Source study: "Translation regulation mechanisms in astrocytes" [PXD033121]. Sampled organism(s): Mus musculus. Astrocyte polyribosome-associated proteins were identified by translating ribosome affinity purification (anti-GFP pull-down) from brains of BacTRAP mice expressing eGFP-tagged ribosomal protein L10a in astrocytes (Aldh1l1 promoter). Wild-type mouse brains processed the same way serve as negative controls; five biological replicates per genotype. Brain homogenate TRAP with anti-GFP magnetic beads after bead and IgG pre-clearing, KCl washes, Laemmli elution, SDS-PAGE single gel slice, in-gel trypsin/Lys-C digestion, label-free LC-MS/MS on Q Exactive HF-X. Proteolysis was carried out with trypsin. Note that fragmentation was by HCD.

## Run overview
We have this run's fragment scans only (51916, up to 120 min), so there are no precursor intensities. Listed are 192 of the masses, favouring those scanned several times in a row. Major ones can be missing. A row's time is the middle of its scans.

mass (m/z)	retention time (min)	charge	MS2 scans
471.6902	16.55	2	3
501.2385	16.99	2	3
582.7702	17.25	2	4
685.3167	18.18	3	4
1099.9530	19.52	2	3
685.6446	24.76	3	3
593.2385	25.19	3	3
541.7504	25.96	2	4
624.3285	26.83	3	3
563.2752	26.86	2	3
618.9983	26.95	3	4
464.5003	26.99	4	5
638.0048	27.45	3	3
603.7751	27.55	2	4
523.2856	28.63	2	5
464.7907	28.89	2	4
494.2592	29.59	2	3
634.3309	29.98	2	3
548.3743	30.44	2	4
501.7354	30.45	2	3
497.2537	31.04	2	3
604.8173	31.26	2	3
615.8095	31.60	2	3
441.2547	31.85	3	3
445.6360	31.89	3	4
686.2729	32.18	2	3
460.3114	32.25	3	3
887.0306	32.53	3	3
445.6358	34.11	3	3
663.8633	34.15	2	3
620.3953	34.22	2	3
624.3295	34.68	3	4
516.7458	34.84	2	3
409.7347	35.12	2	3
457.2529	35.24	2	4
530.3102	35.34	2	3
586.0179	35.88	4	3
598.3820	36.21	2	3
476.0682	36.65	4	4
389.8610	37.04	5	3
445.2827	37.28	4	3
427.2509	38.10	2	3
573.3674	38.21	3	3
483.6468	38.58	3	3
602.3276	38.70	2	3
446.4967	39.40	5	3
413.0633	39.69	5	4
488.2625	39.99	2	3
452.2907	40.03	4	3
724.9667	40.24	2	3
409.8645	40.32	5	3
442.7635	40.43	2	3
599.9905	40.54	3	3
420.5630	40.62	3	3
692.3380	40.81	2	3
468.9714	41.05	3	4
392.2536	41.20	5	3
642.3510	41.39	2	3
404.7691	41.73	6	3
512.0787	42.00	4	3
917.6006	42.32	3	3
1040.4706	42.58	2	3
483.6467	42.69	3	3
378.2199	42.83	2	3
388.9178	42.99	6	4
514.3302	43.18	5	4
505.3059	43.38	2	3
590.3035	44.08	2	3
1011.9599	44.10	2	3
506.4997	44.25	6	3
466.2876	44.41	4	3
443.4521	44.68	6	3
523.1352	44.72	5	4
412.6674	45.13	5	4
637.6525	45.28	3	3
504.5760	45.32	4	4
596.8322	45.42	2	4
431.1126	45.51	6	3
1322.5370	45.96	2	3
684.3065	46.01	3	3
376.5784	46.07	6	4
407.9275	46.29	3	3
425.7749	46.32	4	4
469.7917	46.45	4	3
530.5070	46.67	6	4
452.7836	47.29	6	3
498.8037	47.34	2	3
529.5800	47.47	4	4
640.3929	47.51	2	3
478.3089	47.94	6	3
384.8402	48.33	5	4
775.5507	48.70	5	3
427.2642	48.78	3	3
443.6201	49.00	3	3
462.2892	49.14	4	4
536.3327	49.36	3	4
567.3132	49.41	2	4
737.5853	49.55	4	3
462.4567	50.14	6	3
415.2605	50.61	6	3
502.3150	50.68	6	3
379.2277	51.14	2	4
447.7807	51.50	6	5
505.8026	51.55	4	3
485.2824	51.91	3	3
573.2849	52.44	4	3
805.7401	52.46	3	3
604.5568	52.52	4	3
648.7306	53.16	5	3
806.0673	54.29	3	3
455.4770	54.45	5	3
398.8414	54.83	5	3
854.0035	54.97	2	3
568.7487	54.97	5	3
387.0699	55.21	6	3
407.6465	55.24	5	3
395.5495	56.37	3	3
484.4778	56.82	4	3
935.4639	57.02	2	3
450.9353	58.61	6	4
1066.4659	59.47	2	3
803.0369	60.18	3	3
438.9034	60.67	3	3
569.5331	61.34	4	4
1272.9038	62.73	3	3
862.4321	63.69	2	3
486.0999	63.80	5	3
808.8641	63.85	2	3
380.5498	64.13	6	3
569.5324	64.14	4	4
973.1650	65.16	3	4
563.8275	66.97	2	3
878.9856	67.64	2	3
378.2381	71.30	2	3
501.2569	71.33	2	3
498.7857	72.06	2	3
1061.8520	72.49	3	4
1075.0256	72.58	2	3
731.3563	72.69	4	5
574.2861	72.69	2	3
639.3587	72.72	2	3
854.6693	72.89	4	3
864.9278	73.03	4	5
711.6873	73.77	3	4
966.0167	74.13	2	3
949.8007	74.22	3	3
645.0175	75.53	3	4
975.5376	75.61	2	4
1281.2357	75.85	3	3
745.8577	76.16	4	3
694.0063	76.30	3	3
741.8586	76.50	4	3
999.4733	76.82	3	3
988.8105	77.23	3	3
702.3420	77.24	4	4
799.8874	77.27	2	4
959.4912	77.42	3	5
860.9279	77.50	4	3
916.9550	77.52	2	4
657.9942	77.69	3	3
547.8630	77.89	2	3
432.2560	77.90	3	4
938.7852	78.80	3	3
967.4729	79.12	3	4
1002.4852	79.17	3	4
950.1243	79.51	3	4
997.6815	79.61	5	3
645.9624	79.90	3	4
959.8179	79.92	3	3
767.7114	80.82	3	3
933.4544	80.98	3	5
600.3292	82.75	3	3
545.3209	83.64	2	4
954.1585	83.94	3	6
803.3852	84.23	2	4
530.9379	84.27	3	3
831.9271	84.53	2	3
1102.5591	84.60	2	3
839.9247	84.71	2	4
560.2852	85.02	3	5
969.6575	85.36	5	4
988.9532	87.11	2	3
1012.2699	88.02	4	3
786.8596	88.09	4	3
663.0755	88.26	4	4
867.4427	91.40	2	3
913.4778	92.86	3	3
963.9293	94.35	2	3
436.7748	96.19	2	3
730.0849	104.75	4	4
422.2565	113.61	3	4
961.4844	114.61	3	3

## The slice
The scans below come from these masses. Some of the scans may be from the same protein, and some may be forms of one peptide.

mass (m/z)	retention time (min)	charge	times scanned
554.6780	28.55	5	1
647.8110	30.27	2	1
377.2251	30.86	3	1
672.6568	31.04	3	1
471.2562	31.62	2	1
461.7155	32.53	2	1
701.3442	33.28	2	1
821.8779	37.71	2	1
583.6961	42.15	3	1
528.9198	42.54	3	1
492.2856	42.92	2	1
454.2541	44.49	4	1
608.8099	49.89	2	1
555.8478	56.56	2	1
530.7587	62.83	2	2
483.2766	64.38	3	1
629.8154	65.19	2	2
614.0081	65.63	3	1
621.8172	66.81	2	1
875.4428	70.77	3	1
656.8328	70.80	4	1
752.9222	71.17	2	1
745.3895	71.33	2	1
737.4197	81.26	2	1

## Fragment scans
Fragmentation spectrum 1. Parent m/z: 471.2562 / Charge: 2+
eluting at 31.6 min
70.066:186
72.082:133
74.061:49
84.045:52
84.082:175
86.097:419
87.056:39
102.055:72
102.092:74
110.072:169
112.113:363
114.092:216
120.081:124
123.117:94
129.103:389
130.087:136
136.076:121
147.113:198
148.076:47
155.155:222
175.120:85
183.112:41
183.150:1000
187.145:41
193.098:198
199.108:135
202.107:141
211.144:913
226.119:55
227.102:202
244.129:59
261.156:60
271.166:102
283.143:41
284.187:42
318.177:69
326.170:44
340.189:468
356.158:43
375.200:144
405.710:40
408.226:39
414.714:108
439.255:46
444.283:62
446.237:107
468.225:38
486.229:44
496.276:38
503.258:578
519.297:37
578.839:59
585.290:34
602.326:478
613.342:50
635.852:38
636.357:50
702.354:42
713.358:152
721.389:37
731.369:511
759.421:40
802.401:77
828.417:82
Fragment annotation: 147.113 (y1+), 261.156 (y2+), 318.177 (y3+), 375.200 (y4+), 446.237 (y5+), 503.258 (y6+), 602.326 (y7+), 731.369 (y8+), 802.401 (y9+), 211.144 (b2+), 340.189 (b3+), 439.255 (b4+), 496.276 (b5+), 129.103 (y1-H2O+), 130.087 (y1-NH3+), 244.129 (y2-NH3+), 486.229 (y6-NH3+), 713.358 (y8-H2O+), 112.113 (a1+), 183.150 (a2+), 72.082 (imm V), 84.045 (imm E-H2O), 84.082 (imm K-NH3), 86.097 (imm L/I), 87.056 (imm N), 102.055 (imm E)
Sequences that fit:
1. (+26)-IAEVGAGGNK, 0.85
2. none of these, 0.15

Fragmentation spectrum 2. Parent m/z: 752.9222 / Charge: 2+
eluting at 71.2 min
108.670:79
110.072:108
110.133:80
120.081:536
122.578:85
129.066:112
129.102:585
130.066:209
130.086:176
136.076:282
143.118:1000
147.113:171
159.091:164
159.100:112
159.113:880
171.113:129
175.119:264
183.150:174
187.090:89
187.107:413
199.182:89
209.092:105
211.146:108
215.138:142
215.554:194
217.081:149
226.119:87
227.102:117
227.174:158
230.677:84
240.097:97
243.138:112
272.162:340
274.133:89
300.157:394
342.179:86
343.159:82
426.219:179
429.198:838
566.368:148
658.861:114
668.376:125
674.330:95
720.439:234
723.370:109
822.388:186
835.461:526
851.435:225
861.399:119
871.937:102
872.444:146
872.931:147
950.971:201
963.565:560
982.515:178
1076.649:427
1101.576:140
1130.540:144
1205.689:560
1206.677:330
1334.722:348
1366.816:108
Fragment annotation: 175.119 (y1+), 720.439 (y6+), 835.461 (y7+), 963.565 (y8+), 1076.649 (y9+), 1205.689 (y10+), 1334.722 (y11+), 171.113 (b1+), 300.157 (b2+), 429.198 (b3+), 658.861 (y11-H2O++), 143.118 (a1+), 272.162 (a2+), 199.182 (internal LL-CO), 215.138 (internal LT), 227.174 (internal LL), 120.081 (imm F)
Sequences that fit:
1. (cam)-IEEIKDFLLTAR, 0.80
2. none of these, 0.20

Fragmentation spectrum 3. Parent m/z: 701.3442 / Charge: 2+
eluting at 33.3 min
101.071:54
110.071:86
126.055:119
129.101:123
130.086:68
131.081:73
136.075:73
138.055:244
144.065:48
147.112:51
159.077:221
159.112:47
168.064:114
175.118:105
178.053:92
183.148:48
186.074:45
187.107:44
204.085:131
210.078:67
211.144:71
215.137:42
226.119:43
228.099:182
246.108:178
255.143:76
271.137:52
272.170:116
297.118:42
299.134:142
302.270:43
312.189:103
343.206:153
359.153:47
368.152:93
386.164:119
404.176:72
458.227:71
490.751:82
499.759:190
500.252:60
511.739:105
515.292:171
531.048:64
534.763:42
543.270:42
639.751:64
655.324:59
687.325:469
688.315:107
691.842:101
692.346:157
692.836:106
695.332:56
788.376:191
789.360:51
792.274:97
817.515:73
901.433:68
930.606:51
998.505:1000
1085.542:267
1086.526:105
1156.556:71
Fragment annotation: 175.118 (y1+), 272.170 (y2+), 343.206 (y3+), 687.325 (y6+), 788.376 (y7+), 998.505 (y9+), 499.759 (y9++), 1085.542 (y10+), 543.270 (y10++), 1156.556 (y11+), 159.077 (b2+), 246.108 (b3+), 404.176 (b5+), 255.143 (y2-NH3+), 490.751 (y9-H2O++), 534.763 (y10-NH3++), 228.099 (b3-H2O+), 299.134 (b4-H2O+), 386.164 (b5-H2O+), 131.081 (a2+), 692.346 (precursor-H2O++), 692.836 (precursor-NH3++), 183.148 (internal PL-CO), 211.144 (internal PL), 215.137 (internal LT), 312.189 (internal PLT)
Sequences that fit:
1. SASASPLTPC(cam)SAPR, 0.99

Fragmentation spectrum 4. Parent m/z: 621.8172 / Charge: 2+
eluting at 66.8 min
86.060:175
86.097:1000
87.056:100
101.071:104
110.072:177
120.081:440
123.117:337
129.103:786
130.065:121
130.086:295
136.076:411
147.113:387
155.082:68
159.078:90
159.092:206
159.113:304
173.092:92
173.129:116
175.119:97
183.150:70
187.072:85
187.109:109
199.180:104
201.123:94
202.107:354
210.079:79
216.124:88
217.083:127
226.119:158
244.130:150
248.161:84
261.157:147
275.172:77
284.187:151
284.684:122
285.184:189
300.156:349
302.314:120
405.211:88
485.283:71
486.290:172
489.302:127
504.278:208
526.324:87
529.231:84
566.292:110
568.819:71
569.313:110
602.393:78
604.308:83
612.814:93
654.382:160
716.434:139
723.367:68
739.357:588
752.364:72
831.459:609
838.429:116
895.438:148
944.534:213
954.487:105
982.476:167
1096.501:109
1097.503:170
Fragment annotation: 147.113 (y1+), 261.157 (y2+), 405.211 (y4+), 504.278 (y5+), 739.357 (b5+), 838.429 (b6+), 895.438 (b7+), 982.476 (b8+), 1096.501 (b9+), 129.103 (y1-H2O+), 130.086 (y1-NH3+), 244.130 (y2-NH3+), 954.487 (a8+), 612.814 (precursor-H2O++), 87.056 (imm N), 120.081 (imm F)
Sequences that fit:
1. (+26)-RFFFDVGSNK, 0.70
2. none of these, 0.30

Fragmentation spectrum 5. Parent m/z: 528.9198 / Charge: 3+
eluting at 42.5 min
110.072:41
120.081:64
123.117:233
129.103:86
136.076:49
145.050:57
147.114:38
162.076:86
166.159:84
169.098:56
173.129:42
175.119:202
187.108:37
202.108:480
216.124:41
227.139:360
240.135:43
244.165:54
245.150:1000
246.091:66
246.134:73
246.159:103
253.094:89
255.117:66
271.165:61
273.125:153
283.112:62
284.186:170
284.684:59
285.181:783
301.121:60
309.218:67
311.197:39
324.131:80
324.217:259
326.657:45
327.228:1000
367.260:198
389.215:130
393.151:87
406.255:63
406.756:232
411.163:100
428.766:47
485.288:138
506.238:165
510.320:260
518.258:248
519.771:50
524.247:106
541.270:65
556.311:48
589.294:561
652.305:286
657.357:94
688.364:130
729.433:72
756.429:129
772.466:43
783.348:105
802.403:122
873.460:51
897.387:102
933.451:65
Fragment annotation: 175.119 (y1+), 389.215 (y3+), 518.258 (y4+), 589.294 (y5+), 688.364 (y6+), 802.403 (y7+), 933.451 (y8+), 253.094 (b2+), 324.131 (b3+), 411.163 (b4+), 524.247 (b5+), 652.305 (b6+), 326.657 (b6++), 783.348 (b7+), 897.387 (b8+), 393.151 (b4-H2O+), 506.238 (b5-H2O+), 110.072 (imm H)
Sequences that fit:
1. DHASIQMNVAEVDR, 0.99

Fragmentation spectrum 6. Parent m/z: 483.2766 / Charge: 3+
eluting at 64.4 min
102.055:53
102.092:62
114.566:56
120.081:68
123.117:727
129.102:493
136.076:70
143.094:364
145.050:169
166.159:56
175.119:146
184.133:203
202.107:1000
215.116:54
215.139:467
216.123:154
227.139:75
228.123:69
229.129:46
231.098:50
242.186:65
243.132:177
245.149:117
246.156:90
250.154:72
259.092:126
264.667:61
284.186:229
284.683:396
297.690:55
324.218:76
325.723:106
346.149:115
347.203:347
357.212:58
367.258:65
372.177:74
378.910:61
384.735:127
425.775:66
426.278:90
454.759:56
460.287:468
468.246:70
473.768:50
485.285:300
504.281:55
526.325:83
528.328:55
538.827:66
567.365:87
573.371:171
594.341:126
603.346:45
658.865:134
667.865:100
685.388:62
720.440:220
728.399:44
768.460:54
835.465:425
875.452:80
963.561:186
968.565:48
Fragment annotation: 175.119 (y1+), 246.156 (y2+), 347.203 (y3+), 460.287 (y4+), 573.371 (y5+), 720.440 (y6+), 835.465 (y7+), 963.561 (y8+), 538.827 (y9++), 603.346 (y10++), 667.865 (y11++), 243.132 (b2+), 372.177 (b3+), 875.452 (b7+), 229.129 (y2-NH3+), 473.768 (y8-NH3++), 594.341 (y10-H2O++), 658.865 (y11-H2O++), 215.139 (a2+), 357.212 (internal IKD), 504.281 (internal IKDF), 102.055 (imm E), 120.081 (imm F)
Sequences that fit:
1. IEEIKDFLLTAR, 0.99

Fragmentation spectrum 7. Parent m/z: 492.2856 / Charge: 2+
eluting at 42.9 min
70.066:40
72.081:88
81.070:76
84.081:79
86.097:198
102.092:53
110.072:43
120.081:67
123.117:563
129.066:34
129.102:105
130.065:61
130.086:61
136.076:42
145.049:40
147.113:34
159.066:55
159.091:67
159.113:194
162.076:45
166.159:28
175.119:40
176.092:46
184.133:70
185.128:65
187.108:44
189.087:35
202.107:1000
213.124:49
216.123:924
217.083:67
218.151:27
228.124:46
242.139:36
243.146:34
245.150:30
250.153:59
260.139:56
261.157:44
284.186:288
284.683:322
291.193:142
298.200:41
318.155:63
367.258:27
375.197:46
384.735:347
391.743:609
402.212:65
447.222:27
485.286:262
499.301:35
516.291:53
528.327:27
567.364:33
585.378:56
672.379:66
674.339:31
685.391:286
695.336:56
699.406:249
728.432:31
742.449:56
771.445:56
Fragment annotation: 175.119 (y1+), 516.291 (y6+), 672.379 (y8+), 771.445 (y9+), 213.124 (b2+), 185.128 (a2+), 72.081 (imm V)
Sequences that fit:
1. (ac)-AVVGVVAGGGR, 0.30
2. none of these, 0.70

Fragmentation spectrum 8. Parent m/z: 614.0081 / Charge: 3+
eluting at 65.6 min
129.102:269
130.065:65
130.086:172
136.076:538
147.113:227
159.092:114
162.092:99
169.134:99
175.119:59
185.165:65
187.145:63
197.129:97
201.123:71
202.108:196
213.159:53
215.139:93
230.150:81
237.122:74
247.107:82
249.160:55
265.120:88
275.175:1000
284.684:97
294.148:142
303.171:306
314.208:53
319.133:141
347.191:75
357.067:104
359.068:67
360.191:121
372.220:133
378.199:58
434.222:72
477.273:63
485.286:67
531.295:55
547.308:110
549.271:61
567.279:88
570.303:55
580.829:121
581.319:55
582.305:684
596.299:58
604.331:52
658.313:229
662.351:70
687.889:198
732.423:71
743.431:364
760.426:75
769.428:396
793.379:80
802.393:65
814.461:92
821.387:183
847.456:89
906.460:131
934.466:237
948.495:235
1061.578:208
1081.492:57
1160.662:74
Fragment annotation: 147.113 (y1+), 347.191 (y3+), 604.331 (y5+), 732.423 (y6+), 847.456 (y7+), 948.495 (y8+), 1061.578 (y9+), 531.295 (y9++), 1160.662 (y10+), 580.829 (y10++), 687.889 (y12++), 769.428 (y13++), 303.171 (b2+), 567.279 (b4+), 129.102 (y1-H2O+), 130.086 (y1-NH3+), 760.426 (y13-H2O++), 549.271 (b4-H2O+), 662.351 (b5-H2O+), 162.092 (a1+), 275.175 (a2+), 185.165 (internal LV-CO), 187.145 (internal TL-CO), 197.129 (internal TL-H2O), 213.159 (internal LV), 215.139 (internal TL), 237.122 (internal YT-CO), 247.107 (internal YT-H2O), 265.120 (internal YT), 314.208 (internal TLV), 360.191 (internal LYT-H2O), 378.199 (internal LYT), 477.273 (internal YTLV), 136.076 (imm Y)
Sequences that fit:
1. (+26)-YLYTLVITDKEKAEK, 0.80
2. none of these, 0.20

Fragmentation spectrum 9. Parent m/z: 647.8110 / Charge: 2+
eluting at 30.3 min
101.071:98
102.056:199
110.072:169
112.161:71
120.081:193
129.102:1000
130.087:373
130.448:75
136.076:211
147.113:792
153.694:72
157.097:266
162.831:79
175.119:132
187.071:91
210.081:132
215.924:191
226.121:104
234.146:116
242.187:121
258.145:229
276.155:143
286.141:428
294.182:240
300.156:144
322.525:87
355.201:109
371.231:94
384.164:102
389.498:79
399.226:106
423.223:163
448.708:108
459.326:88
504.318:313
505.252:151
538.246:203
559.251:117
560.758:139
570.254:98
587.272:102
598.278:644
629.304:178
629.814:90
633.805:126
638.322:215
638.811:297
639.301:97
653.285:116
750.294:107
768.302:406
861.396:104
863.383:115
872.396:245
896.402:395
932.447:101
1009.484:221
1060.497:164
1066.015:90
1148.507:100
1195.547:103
Fragment annotation: 147.113 (y1+), 276.155 (y2+), 423.223 (y3+), 538.246 (y4+), 653.285 (y5+), 768.302 (y6+), 896.402 (y7+), 448.708 (y7++), 1009.484 (y8+), 505.252 (y8++), 1195.547 (y10+), 598.278 (y10++), 157.097 (b2+), 286.141 (b3+), 399.226 (b4+), 872.396 (b8+), 1148.507 (b10+), 130.087 (y1-NH3+), 750.294 (y6-H2O+), 560.758 (y9-H2O++), 129.102 (a2+), 258.145 (a3+), 371.231 (a4+), 638.811 (precursor-H2O++), 639.301 (precursor-NH3++), 187.071 (internal GE), 242.187 (internal LK), 300.156 (internal GEL), 102.056 (imm E), 120.081 (imm F)
Sequences that fit:
1. VGELKDDDFEK, 0.99

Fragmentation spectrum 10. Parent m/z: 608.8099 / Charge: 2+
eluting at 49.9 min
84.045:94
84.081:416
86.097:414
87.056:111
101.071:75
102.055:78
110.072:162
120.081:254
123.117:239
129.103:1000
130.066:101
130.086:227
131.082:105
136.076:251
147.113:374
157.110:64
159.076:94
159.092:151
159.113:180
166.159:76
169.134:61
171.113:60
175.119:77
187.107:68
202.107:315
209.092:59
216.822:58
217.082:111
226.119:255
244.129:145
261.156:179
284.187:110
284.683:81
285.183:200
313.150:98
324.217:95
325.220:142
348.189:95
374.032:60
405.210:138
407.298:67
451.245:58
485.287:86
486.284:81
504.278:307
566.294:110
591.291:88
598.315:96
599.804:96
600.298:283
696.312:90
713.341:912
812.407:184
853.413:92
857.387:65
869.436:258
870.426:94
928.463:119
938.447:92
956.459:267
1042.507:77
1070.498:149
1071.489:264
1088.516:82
Fragment annotation: 147.113 (y1+), 261.156 (y2+), 348.189 (y3+), 405.210 (y4+), 504.278 (y5+), 451.245 (b3+), 598.315 (b4+), 713.341 (b5+), 812.407 (b6+), 869.436 (b7+), 956.459 (b8+), 1070.498 (b9+), 129.103 (y1-H2O+), 130.086 (y1-NH3+), 244.129 (y2-NH3+), 1042.507 (y9-H2O+), 696.312 (b5-NH3+), 938.447 (b8-H2O+), 928.463 (a8+), 599.804 (precursor-H2O++), 600.298 (precursor-NH3++), 84.081 (imm K-NH3), 87.056 (imm N), 120.081 (imm F)
Sequences that fit:
1. RFFFDVGSNK, 0.99

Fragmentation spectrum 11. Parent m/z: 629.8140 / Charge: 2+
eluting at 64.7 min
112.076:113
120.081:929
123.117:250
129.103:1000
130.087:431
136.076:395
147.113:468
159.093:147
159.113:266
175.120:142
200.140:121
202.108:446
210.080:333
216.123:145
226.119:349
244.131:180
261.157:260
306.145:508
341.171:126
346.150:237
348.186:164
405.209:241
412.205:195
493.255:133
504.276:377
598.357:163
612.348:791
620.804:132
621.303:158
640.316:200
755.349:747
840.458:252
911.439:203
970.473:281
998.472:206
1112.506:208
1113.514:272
Relative to scan 10, this peptide measures about 42.01 Da heavier. Recurring here: that scan's y1+, y2+, y3+, y4+ and y5+. Moved by the same mass: scan 10's b3+ to 493.255, b4+ to 640.316, b5+ to 755.349, b7+ to 911.439, b8+ to 998.472.
Fragment annotation: 147.113 (y1+), 261.157 (y2+), 348.186 (y3+), 405.209 (y4+), 504.276 (y5+), 493.255 (b3+), 640.316 (b4+), 755.349 (b5+), 911.439 (b7+), 998.472 (b8+), 1112.506 (b9+), 129.103 (y1-H2O+), 130.087 (y1-NH3+), 244.131 (y2-NH3+), 970.473 (a8+), 620.804 (precursor-H2O++), 621.303 (precursor-NH3++), 120.081 (imm F), 1113.514 (b9+ isotope)
Sequences that fit:
1. (ac)-RFFFDVGSNK, 0.80
2. none of these, 0.20

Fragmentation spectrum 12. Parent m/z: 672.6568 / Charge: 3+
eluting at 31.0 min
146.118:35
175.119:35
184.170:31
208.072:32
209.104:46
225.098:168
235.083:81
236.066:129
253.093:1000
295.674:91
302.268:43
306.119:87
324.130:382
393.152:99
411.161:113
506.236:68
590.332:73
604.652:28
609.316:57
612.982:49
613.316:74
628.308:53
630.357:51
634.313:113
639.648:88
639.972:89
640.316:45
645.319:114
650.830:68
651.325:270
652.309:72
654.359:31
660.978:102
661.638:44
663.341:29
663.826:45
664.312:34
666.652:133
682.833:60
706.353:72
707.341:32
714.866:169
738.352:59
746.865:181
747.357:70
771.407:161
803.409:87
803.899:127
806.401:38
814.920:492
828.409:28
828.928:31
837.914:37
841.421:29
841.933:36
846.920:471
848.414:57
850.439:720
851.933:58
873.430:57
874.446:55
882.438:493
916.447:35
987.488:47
Relative to scan 5, this peptide measures about 431.21 Da heavier. Recurring here: that scan's b2+, b3+, b4+, b6+ and y1+.
Fragment annotation: 175.119 (y1+), 590.332 (y5+), 295.674 (y5++), 609.316 (y11++), 682.833 (y12++), 746.865 (y13++), 803.409 (y14++), 846.920 (y15++), 882.438 (y16++), 634.313 (y17+++), 253.093 (b2+), 324.130 (b3+), 411.161 (b4+), 652.309 (b6+), 916.447 (y8-NH3+), 987.488 (y9-NH3+), 650.830 (y12-CH4SO++), 714.866 (y13-CH4SO++), 738.352 (y13-NH3++), 771.407 (y14-CH4SO++), 814.920 (y15-CH4SO++), 837.914 (y15-H2O++), 850.439 (y16-CH4SO++), 873.430 (y16-H2O++), 235.083 (b2-H2O+), 306.119 (b3-H2O+), 393.152 (b4-H2O+), 506.236 (b5-H2O+), 225.098 (a2+), 651.325 (precursor-CH4SO+++), 666.652 (precursor-H2O+++), 209.104 (internal HA)
Sequences that fit:
1. DHASIQM(ox)NVAEVDRTTGR, 0.90

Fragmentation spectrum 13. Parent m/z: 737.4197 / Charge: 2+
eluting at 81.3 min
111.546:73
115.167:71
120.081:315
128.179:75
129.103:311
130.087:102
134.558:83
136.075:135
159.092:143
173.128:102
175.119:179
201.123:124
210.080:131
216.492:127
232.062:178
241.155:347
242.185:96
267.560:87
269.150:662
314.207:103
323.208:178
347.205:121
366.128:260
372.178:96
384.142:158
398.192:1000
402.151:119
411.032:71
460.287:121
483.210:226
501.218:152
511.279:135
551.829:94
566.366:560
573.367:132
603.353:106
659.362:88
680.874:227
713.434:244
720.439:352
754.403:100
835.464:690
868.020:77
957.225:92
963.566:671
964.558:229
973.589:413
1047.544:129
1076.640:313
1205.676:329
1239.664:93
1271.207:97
Relative to scan 6, the neutral mass is about 26.02 Da heavier. The peaks in common include scan 6's y1+, y3+, y4+, y5+, y6+, y7+, y8+ and y10++. Shifted by that mass: that scan's b2+ to 269.150, b3+ to 398.192.
Fragment annotation: 175.119 (y1+), 347.205 (y3+), 460.287 (y4+), 573.367 (y5+), 720.439 (y6+), 835.464 (y7+), 963.566 (y8+), 1076.640 (y9+), 1205.676 (y10+), 603.353 (y10++), 269.150 (b2+), 398.192 (b3+), 511.279 (b4+), 754.403 (b6+), 659.362 (y11-NH3++), 241.155 (a2+), 242.185 (internal IK), 372.178 (internal EEI), 120.081 (imm F)
Sequences that fit:
1. (+26)-IEEIKDFLLTAR, 0.80
2. none of these, 0.20

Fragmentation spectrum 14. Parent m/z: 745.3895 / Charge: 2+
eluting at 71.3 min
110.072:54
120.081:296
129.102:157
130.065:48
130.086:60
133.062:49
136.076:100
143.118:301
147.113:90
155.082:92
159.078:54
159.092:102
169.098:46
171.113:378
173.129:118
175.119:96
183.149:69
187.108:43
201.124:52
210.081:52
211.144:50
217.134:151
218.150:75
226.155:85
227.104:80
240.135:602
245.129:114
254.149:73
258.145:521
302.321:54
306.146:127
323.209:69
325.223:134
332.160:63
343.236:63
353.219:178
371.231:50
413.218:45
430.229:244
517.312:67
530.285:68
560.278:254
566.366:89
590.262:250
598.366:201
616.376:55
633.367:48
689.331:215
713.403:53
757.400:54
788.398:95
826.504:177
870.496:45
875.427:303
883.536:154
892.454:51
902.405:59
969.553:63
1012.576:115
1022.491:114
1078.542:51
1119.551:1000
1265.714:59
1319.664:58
Fragment annotation: 147.113 (y1+), 218.150 (y2+), 430.229 (y4+), 590.262 (y5+), 689.331 (y6+), 788.398 (y7+), 875.427 (y8+), 1022.491 (y9+), 1119.551 (y10+), 560.278 (y10++), 1319.664 (y12+), 171.113 (b2+), 258.145 (b3+), 371.231 (b4+), 129.102 (y1-H2O+), 130.086 (y1-NH3+), 201.124 (y2-NH3+), 240.135 (b3-H2O+), 353.219 (b4-H2O+), 143.118 (a2+), 343.236 (a4+), 169.098 (internal VS-H2O), 183.149 (internal LP-CO), 187.108 (internal VS), 211.144 (internal LP), 217.134 (internal PF-CO), 245.129 (internal PF), 332.160 (internal PFS), 120.081 (imm F)
Sequences that fit:
1. AVSLPFSVVC(cam)PDAK, 0.99

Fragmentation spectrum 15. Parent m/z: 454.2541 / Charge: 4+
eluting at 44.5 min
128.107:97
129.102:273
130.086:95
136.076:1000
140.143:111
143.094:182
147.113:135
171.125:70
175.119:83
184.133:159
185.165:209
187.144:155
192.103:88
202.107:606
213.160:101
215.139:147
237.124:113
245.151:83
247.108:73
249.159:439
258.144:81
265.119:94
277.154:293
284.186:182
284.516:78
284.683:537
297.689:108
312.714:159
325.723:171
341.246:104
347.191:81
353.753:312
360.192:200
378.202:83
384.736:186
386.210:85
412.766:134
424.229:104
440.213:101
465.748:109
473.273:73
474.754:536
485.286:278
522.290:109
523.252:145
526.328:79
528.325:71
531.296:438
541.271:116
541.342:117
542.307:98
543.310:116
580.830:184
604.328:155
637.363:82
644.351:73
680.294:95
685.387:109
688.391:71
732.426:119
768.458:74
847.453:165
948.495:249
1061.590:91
Fragment annotation: 147.113 (y1+), 347.191 (y3+), 604.328 (y5+), 732.426 (y6+), 847.453 (y7+), 424.229 (y7++), 948.495 (y8+), 474.754 (y8++), 1061.590 (y9+), 531.296 (y9++), 580.830 (y10++), 277.154 (b2+), 440.213 (b3+), 541.271 (b4+), 129.102 (y1-H2O+), 130.086 (y1-NH3+), 258.144 (y2-H2O+), 465.748 (y8-H2O++), 522.290 (y9-H2O++), 523.252 (b4-H2O+), 249.159 (a2+), 185.165 (internal LV-CO), 187.144 (internal TL-CO), 213.160 (internal LV), 215.139 (internal TL), 237.124 (internal YT-CO), 247.108 (internal YT-H2O), 265.119 (internal YT), 360.192 (internal LYT-H2O), 378.202 (internal LYT), 136.076 (imm Y)
Sequences that fit:
1. YLYTLVITDKEKAEK, 0.99

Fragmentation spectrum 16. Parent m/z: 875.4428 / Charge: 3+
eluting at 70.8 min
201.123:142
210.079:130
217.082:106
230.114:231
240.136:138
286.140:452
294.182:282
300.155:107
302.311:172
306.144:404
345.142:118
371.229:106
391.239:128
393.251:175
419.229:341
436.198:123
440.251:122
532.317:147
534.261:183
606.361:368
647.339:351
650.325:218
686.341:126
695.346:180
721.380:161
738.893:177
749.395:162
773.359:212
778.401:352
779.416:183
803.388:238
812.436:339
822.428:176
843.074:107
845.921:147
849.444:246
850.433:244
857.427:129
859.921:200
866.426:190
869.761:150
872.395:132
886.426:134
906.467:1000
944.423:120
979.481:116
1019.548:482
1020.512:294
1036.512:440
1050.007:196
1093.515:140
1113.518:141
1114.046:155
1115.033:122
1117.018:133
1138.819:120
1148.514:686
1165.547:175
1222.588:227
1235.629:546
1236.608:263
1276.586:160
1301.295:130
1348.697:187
Compared with scan 9, this peptide measures about 1329.70 Da heavier. Shared peaks include that scan's b3+, b8+ and b10+.
Fragment annotation: 294.182 (y2+), 393.251 (y3+), 606.361 (y6+), 721.380 (y7+), 778.401 (y8+), 849.444 (y9+), 906.467 (y10+), 1019.548 (y11+), 1235.629 (y13+), 1348.697 (y14+), 738.893 (y15++), 286.140 (b3+), 872.395 (b8+), 1148.514 (b10+), 1276.586 (b11+), 695.346 (b12++), 803.388 (b14++), 859.921 (b15++), 532.317 (y5-NH3+), 686.341 (b12-H2O++), 869.761 (precursor-NH3+++), 201.123 (internal IS), 217.082 (internal SE), 300.155 (internal GEL), 371.229 (internal ELK)
Sequences that fit:
1. VGELKDDDFEKISELGAGN(deam)GGVVFK, 0.98

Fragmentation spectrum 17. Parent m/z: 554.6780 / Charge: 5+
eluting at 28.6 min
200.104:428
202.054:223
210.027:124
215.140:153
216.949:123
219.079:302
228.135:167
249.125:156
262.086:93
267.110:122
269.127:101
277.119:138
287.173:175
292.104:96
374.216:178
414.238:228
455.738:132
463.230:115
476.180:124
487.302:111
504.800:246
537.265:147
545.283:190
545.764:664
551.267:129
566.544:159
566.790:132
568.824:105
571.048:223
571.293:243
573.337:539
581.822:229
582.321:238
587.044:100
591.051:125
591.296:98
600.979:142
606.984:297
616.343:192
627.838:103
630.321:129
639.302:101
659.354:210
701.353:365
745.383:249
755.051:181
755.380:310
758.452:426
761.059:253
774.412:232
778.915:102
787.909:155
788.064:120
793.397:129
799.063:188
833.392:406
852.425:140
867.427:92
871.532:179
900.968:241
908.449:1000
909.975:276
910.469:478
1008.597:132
Fragment annotation: 573.337 (y5+), 287.173 (y5++), 758.452 (y7+), 871.532 (y8+), 1008.597 (y9+), 504.800 (y9++), 568.824 (y10++), 787.909 (y15++), 909.975 (y17++), 606.984 (y17+++), 761.059 (y21+++), 799.063 (y22+++), 228.135 (b3+), 778.915 (y15-H2O++), 900.968 (y17-H2O++), 551.267 (precursor-NH3^5), 414.238 (internal KPST), 463.230 (internal PVEH), 910.469 (y17++ isotope)
Sequences that fit:
1. GVAM(ox)NPVEHPFGGGNH(ox)QHIGKPSTIR, 0.30
2. none of these, 0.70

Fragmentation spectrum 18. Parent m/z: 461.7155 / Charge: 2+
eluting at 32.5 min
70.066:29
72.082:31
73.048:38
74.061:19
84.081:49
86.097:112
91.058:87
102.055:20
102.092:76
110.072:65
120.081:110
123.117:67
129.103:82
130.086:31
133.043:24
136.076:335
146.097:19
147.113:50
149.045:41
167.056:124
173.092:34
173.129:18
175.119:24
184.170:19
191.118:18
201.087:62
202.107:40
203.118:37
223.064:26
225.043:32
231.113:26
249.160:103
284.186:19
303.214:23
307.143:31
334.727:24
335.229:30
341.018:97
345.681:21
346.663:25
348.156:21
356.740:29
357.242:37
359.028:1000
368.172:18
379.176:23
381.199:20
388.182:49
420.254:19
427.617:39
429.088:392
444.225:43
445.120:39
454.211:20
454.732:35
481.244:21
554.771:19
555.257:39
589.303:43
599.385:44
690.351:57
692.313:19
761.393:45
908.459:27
Fragment annotation: no ion series assigned
Sequences that fit: unidentified

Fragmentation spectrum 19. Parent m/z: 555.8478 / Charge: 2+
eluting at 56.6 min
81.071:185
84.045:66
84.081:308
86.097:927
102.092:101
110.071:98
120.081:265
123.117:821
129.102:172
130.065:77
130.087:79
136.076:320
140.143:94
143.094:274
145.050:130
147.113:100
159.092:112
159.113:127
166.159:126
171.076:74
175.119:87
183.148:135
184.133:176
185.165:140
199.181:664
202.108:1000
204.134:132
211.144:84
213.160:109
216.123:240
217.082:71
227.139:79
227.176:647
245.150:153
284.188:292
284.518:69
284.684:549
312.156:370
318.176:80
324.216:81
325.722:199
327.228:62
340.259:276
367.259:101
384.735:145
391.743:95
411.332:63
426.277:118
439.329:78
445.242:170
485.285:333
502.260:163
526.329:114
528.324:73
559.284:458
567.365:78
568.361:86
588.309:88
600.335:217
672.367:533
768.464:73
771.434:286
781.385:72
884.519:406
Fragment annotation: 147.113 (y1+), 204.134 (y2+), 445.242 (y5+), 502.260 (y6+), 559.284 (y7+), 672.367 (y8+), 771.434 (y9+), 884.519 (y10+), 227.176 (b2+), 340.259 (b3+), 439.329 (b4+), 129.102 (y1-H2O+), 130.087 (y1-NH3+), 199.181 (a2+), 411.332 (a4+), 84.081 (imm K-NH3), 86.097 (imm L/I)
Sequences that fit:
1. IILVIGGPGSGK, 0.99

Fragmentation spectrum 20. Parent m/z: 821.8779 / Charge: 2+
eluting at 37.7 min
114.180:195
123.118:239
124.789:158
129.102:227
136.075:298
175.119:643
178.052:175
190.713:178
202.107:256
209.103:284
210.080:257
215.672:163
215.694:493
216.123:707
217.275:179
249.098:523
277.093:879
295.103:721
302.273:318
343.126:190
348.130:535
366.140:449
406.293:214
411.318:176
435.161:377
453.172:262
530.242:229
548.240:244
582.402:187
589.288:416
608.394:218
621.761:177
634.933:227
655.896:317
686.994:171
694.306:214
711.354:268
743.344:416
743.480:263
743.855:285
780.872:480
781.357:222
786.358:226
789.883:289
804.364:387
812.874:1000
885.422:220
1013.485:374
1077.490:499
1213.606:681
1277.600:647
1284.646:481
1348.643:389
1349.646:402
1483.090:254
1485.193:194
Fragment annotation: 175.119 (y1+), 589.288 (y5+), 1077.490 (y9+), 1277.600 (y11+), 1348.643 (y12+), 743.344 (y13++), 295.103 (b2+), 366.140 (b3+), 453.172 (b4+), 694.306 (b6+), 530.242 (y9-H2O++), 1213.606 (y11-CH4SO+), 1284.646 (y12-CH4SO+), 711.354 (y13-CH4SO++), 277.093 (b2-H2O+), 348.130 (b3-H2O+), 435.161 (b4-H2O+), 548.240 (b5-H2O+), 812.874 (precursor-H2O++), 1349.646 (y12+ isotope)
Sequences that fit:
1. (ac)-DHASIQM(ox)NVAEVDR, 0.85
2. none of these, 0.15

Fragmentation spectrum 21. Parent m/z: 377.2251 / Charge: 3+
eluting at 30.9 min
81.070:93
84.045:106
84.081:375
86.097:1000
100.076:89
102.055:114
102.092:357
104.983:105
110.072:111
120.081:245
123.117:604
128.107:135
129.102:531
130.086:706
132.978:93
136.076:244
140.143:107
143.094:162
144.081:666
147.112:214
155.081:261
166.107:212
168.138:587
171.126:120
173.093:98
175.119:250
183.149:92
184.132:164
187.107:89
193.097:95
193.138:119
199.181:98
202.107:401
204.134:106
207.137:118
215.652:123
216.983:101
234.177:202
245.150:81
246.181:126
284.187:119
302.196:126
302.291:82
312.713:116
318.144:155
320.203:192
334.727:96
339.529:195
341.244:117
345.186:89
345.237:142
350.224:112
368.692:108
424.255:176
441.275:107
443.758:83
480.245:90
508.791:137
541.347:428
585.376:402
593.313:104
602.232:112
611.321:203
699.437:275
Fragment annotation: 147.112 (y1+), 246.181 (y2+), 699.437 (y6+), 350.224 (y6++), 508.791 (y9++), 339.529 (y9+++), 129.102 (y1-H2O+), 130.086 (y1-NH3+), 183.149 (a2+), 318.144 (internal PGY), 84.045 (imm E-H2O), 84.081 (imm K-NH3), 86.097 (imm L/I), 102.055 (imm E), 136.076 (imm Y)
Sequences that fit:
1. LPGYPVKEVK, 0.90

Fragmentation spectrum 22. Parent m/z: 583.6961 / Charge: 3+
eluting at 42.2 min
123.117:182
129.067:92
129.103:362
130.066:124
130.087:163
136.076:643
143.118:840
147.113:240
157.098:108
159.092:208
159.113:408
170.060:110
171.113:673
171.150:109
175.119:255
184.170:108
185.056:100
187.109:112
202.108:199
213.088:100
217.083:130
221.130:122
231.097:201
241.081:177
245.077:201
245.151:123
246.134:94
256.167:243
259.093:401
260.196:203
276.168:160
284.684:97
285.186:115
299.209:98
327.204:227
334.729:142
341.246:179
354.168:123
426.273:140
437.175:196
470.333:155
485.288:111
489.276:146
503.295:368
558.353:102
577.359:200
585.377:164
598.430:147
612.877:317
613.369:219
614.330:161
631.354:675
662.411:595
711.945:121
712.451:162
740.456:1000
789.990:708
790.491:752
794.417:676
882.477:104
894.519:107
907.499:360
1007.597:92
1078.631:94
Fragment annotation: 147.113 (y1+), 260.196 (y2+), 470.333 (y4+), 598.430 (y5+), 577.359 (y11++), 612.877 (y12++), 662.411 (y13++), 711.945 (y14++), 740.456 (y15++), 789.990 (y16++), 171.113 (b2+), 327.204 (b4+), 426.273 (b5+), 129.103 (y1-H2O+), 130.087 (y1-NH3+), 143.118 (a2+), 299.209 (a4+), 256.167 (internal VVG), 712.451 (y14++ isotope), 790.491 (y16++ isotope)
Sequences that fit:
1. AVVGVVAGGGRIDKPILK, 0.99

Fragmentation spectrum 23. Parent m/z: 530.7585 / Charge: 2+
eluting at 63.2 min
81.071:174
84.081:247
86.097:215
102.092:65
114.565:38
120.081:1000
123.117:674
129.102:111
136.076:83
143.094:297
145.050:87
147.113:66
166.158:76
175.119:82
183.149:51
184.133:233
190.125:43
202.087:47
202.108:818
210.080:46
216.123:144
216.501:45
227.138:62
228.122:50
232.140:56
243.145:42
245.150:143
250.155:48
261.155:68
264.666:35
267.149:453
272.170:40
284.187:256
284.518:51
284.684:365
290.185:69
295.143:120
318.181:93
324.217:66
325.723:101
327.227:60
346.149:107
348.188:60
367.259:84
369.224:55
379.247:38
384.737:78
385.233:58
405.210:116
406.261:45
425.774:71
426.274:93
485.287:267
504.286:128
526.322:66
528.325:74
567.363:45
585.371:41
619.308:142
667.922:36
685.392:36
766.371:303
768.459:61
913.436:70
Compared with scan 10, this peptide measures about 156.10 Da lighter. Shared peaks include that scan's y1+, y2+, y3+, y4+ and y5+. Moved by the same mass: scan 10's b3+ to 295.143 (b2+ here).
Fragment annotation: 147.113 (y1+), 261.155 (y2+), 348.188 (y3+), 405.210 (y4+), 504.286 (y5+), 619.308 (y6+), 766.371 (y7+), 913.436 (y8+), 295.143 (b2+), 129.102 (y1-H2O+), 243.145 (y2-H2O+), 267.149 (a2+), 84.081 (imm K-NH3), 120.081 (imm F)
Sequences that fit:
1. FFFDVGSNK, 0.99

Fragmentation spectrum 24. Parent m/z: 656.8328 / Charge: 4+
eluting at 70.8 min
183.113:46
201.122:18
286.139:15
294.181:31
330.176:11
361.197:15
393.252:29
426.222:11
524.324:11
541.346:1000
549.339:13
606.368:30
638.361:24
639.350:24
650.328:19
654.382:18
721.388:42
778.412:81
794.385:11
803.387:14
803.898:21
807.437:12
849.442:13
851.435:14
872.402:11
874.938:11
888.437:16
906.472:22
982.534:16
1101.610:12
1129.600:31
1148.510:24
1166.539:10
The same neutral mass as scan 16, at another charge and at about the same time. Shared peaks include scan 16's b14++, y2+, y3+, y6+, y7+, y8+, y9+ and y10+.
Fragment annotation: 294.181 (y2+), 393.252 (y3+), 549.339 (y5+), 606.368 (y6+), 721.388 (y7+), 361.197 (y7++), 778.412 (y8+), 849.442 (y9+), 906.472 (y10+), 286.139 (b3+), 872.402 (b8+), 1148.510 (b10+), 803.387 (b14++), 888.437 (b16++), 794.385 (b14-H2O++)
Sequences that fit:
1. VGELKDDDFEKISELGAGN(deam)GGVVFK, 0.98

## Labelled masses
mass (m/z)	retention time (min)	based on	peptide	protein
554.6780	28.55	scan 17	GVAM(ox)NPVEHPFGGGNH(ox)QHIGKPSTIR (only a guess)	Rpl8, if the peptide is right
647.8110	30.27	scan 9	VGELKDDDFEK	Map2k1
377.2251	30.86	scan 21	LPGYPVKEVK	Grn
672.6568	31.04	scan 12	DHASIQM(ox)NVAEVDRTTGR	Rps21
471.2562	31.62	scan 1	(+26)-IAEVGAGGNK	Pura
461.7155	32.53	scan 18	unassigned	-
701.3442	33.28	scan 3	SASASPLTPC(cam)SAPR	Map7d1
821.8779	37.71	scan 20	(ac)-DHASIQM(ox)NVAEVDR	Rps21
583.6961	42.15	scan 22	AVVGVVAGGGRIDKPILK	Rpl8
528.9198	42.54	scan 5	DHASIQMNVAEVDR	Rps21
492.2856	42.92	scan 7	(ac)-AVVGVVAGGGR (only a guess)	Rpl8, if the peptide is right
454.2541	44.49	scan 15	YLYTLVITDKEKAEK	Rpl38
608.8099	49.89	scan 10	RFFFDVGSNK	Pura
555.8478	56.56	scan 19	IILVIGGPGSGK	Ak5
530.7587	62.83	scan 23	FFFDVGSNK	Pura
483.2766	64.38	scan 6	IEEIKDFLLTAR	Rpl38
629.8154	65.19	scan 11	(ac)-RFFFDVGSNK (uncertain)	Pura, if the peptide is right
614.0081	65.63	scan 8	(+26)-YLYTLVITDKEKAEK (uncertain)	Rpl38, if the peptide is right
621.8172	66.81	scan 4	(+26)-RFFFDVGSNK (uncertain)	Pura, if the peptide is right
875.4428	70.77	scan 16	VGELKDDDFEKISELGAGN(deam)GGVVFK	Map2k1
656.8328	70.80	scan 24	VGELKDDDFEKISELGAGN(deam)GGVVFK	Map2k1
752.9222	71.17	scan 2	(cam)-IEEIKDFLLTAR (uncertain)	Rpl38, if the peptide is right
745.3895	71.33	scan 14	AVSLPFSVVC(cam)PDAK	Grn
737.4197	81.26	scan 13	(+26)-IEEIKDFLLTAR (uncertain)	Rpl38, if the peptide is right

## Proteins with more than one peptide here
- Scans 1, 10 and 23: 3 peptides of Transcriptional activator protein Pur-alpha (Pura, P42669). These scans cover residues 87-96 and 229-238 of its 321 residues. Scans 4 and 11 may belong here too.
- Scans 5, 12 and 20: 2 peptides of Small ribosomal subunit protein eS21 (Rps21, Q9CQR2). These scans cover residues 28-45 of its 83 residues.
- Scans 6 and 15: 2 peptides of Large ribosomal subunit protein eL38 (Rpl38, Q9JJI8). These scans cover residues 5-16 and 41-55 of its 70 residues. Scans 2, 8 and 13 may belong here too.
- Scans 9, 16 and 24: 2 peptides of Dual specificity mitogen-activated protein kinase kinase 1 (Map2k1, P31938). These scans cover residues 60-84 of its 393 residues.
- Scans 14 and 21: 2 peptides of Progranulin (Grn, P28798). These scans cover residues 198-211 and 272-281 of its 589 residues.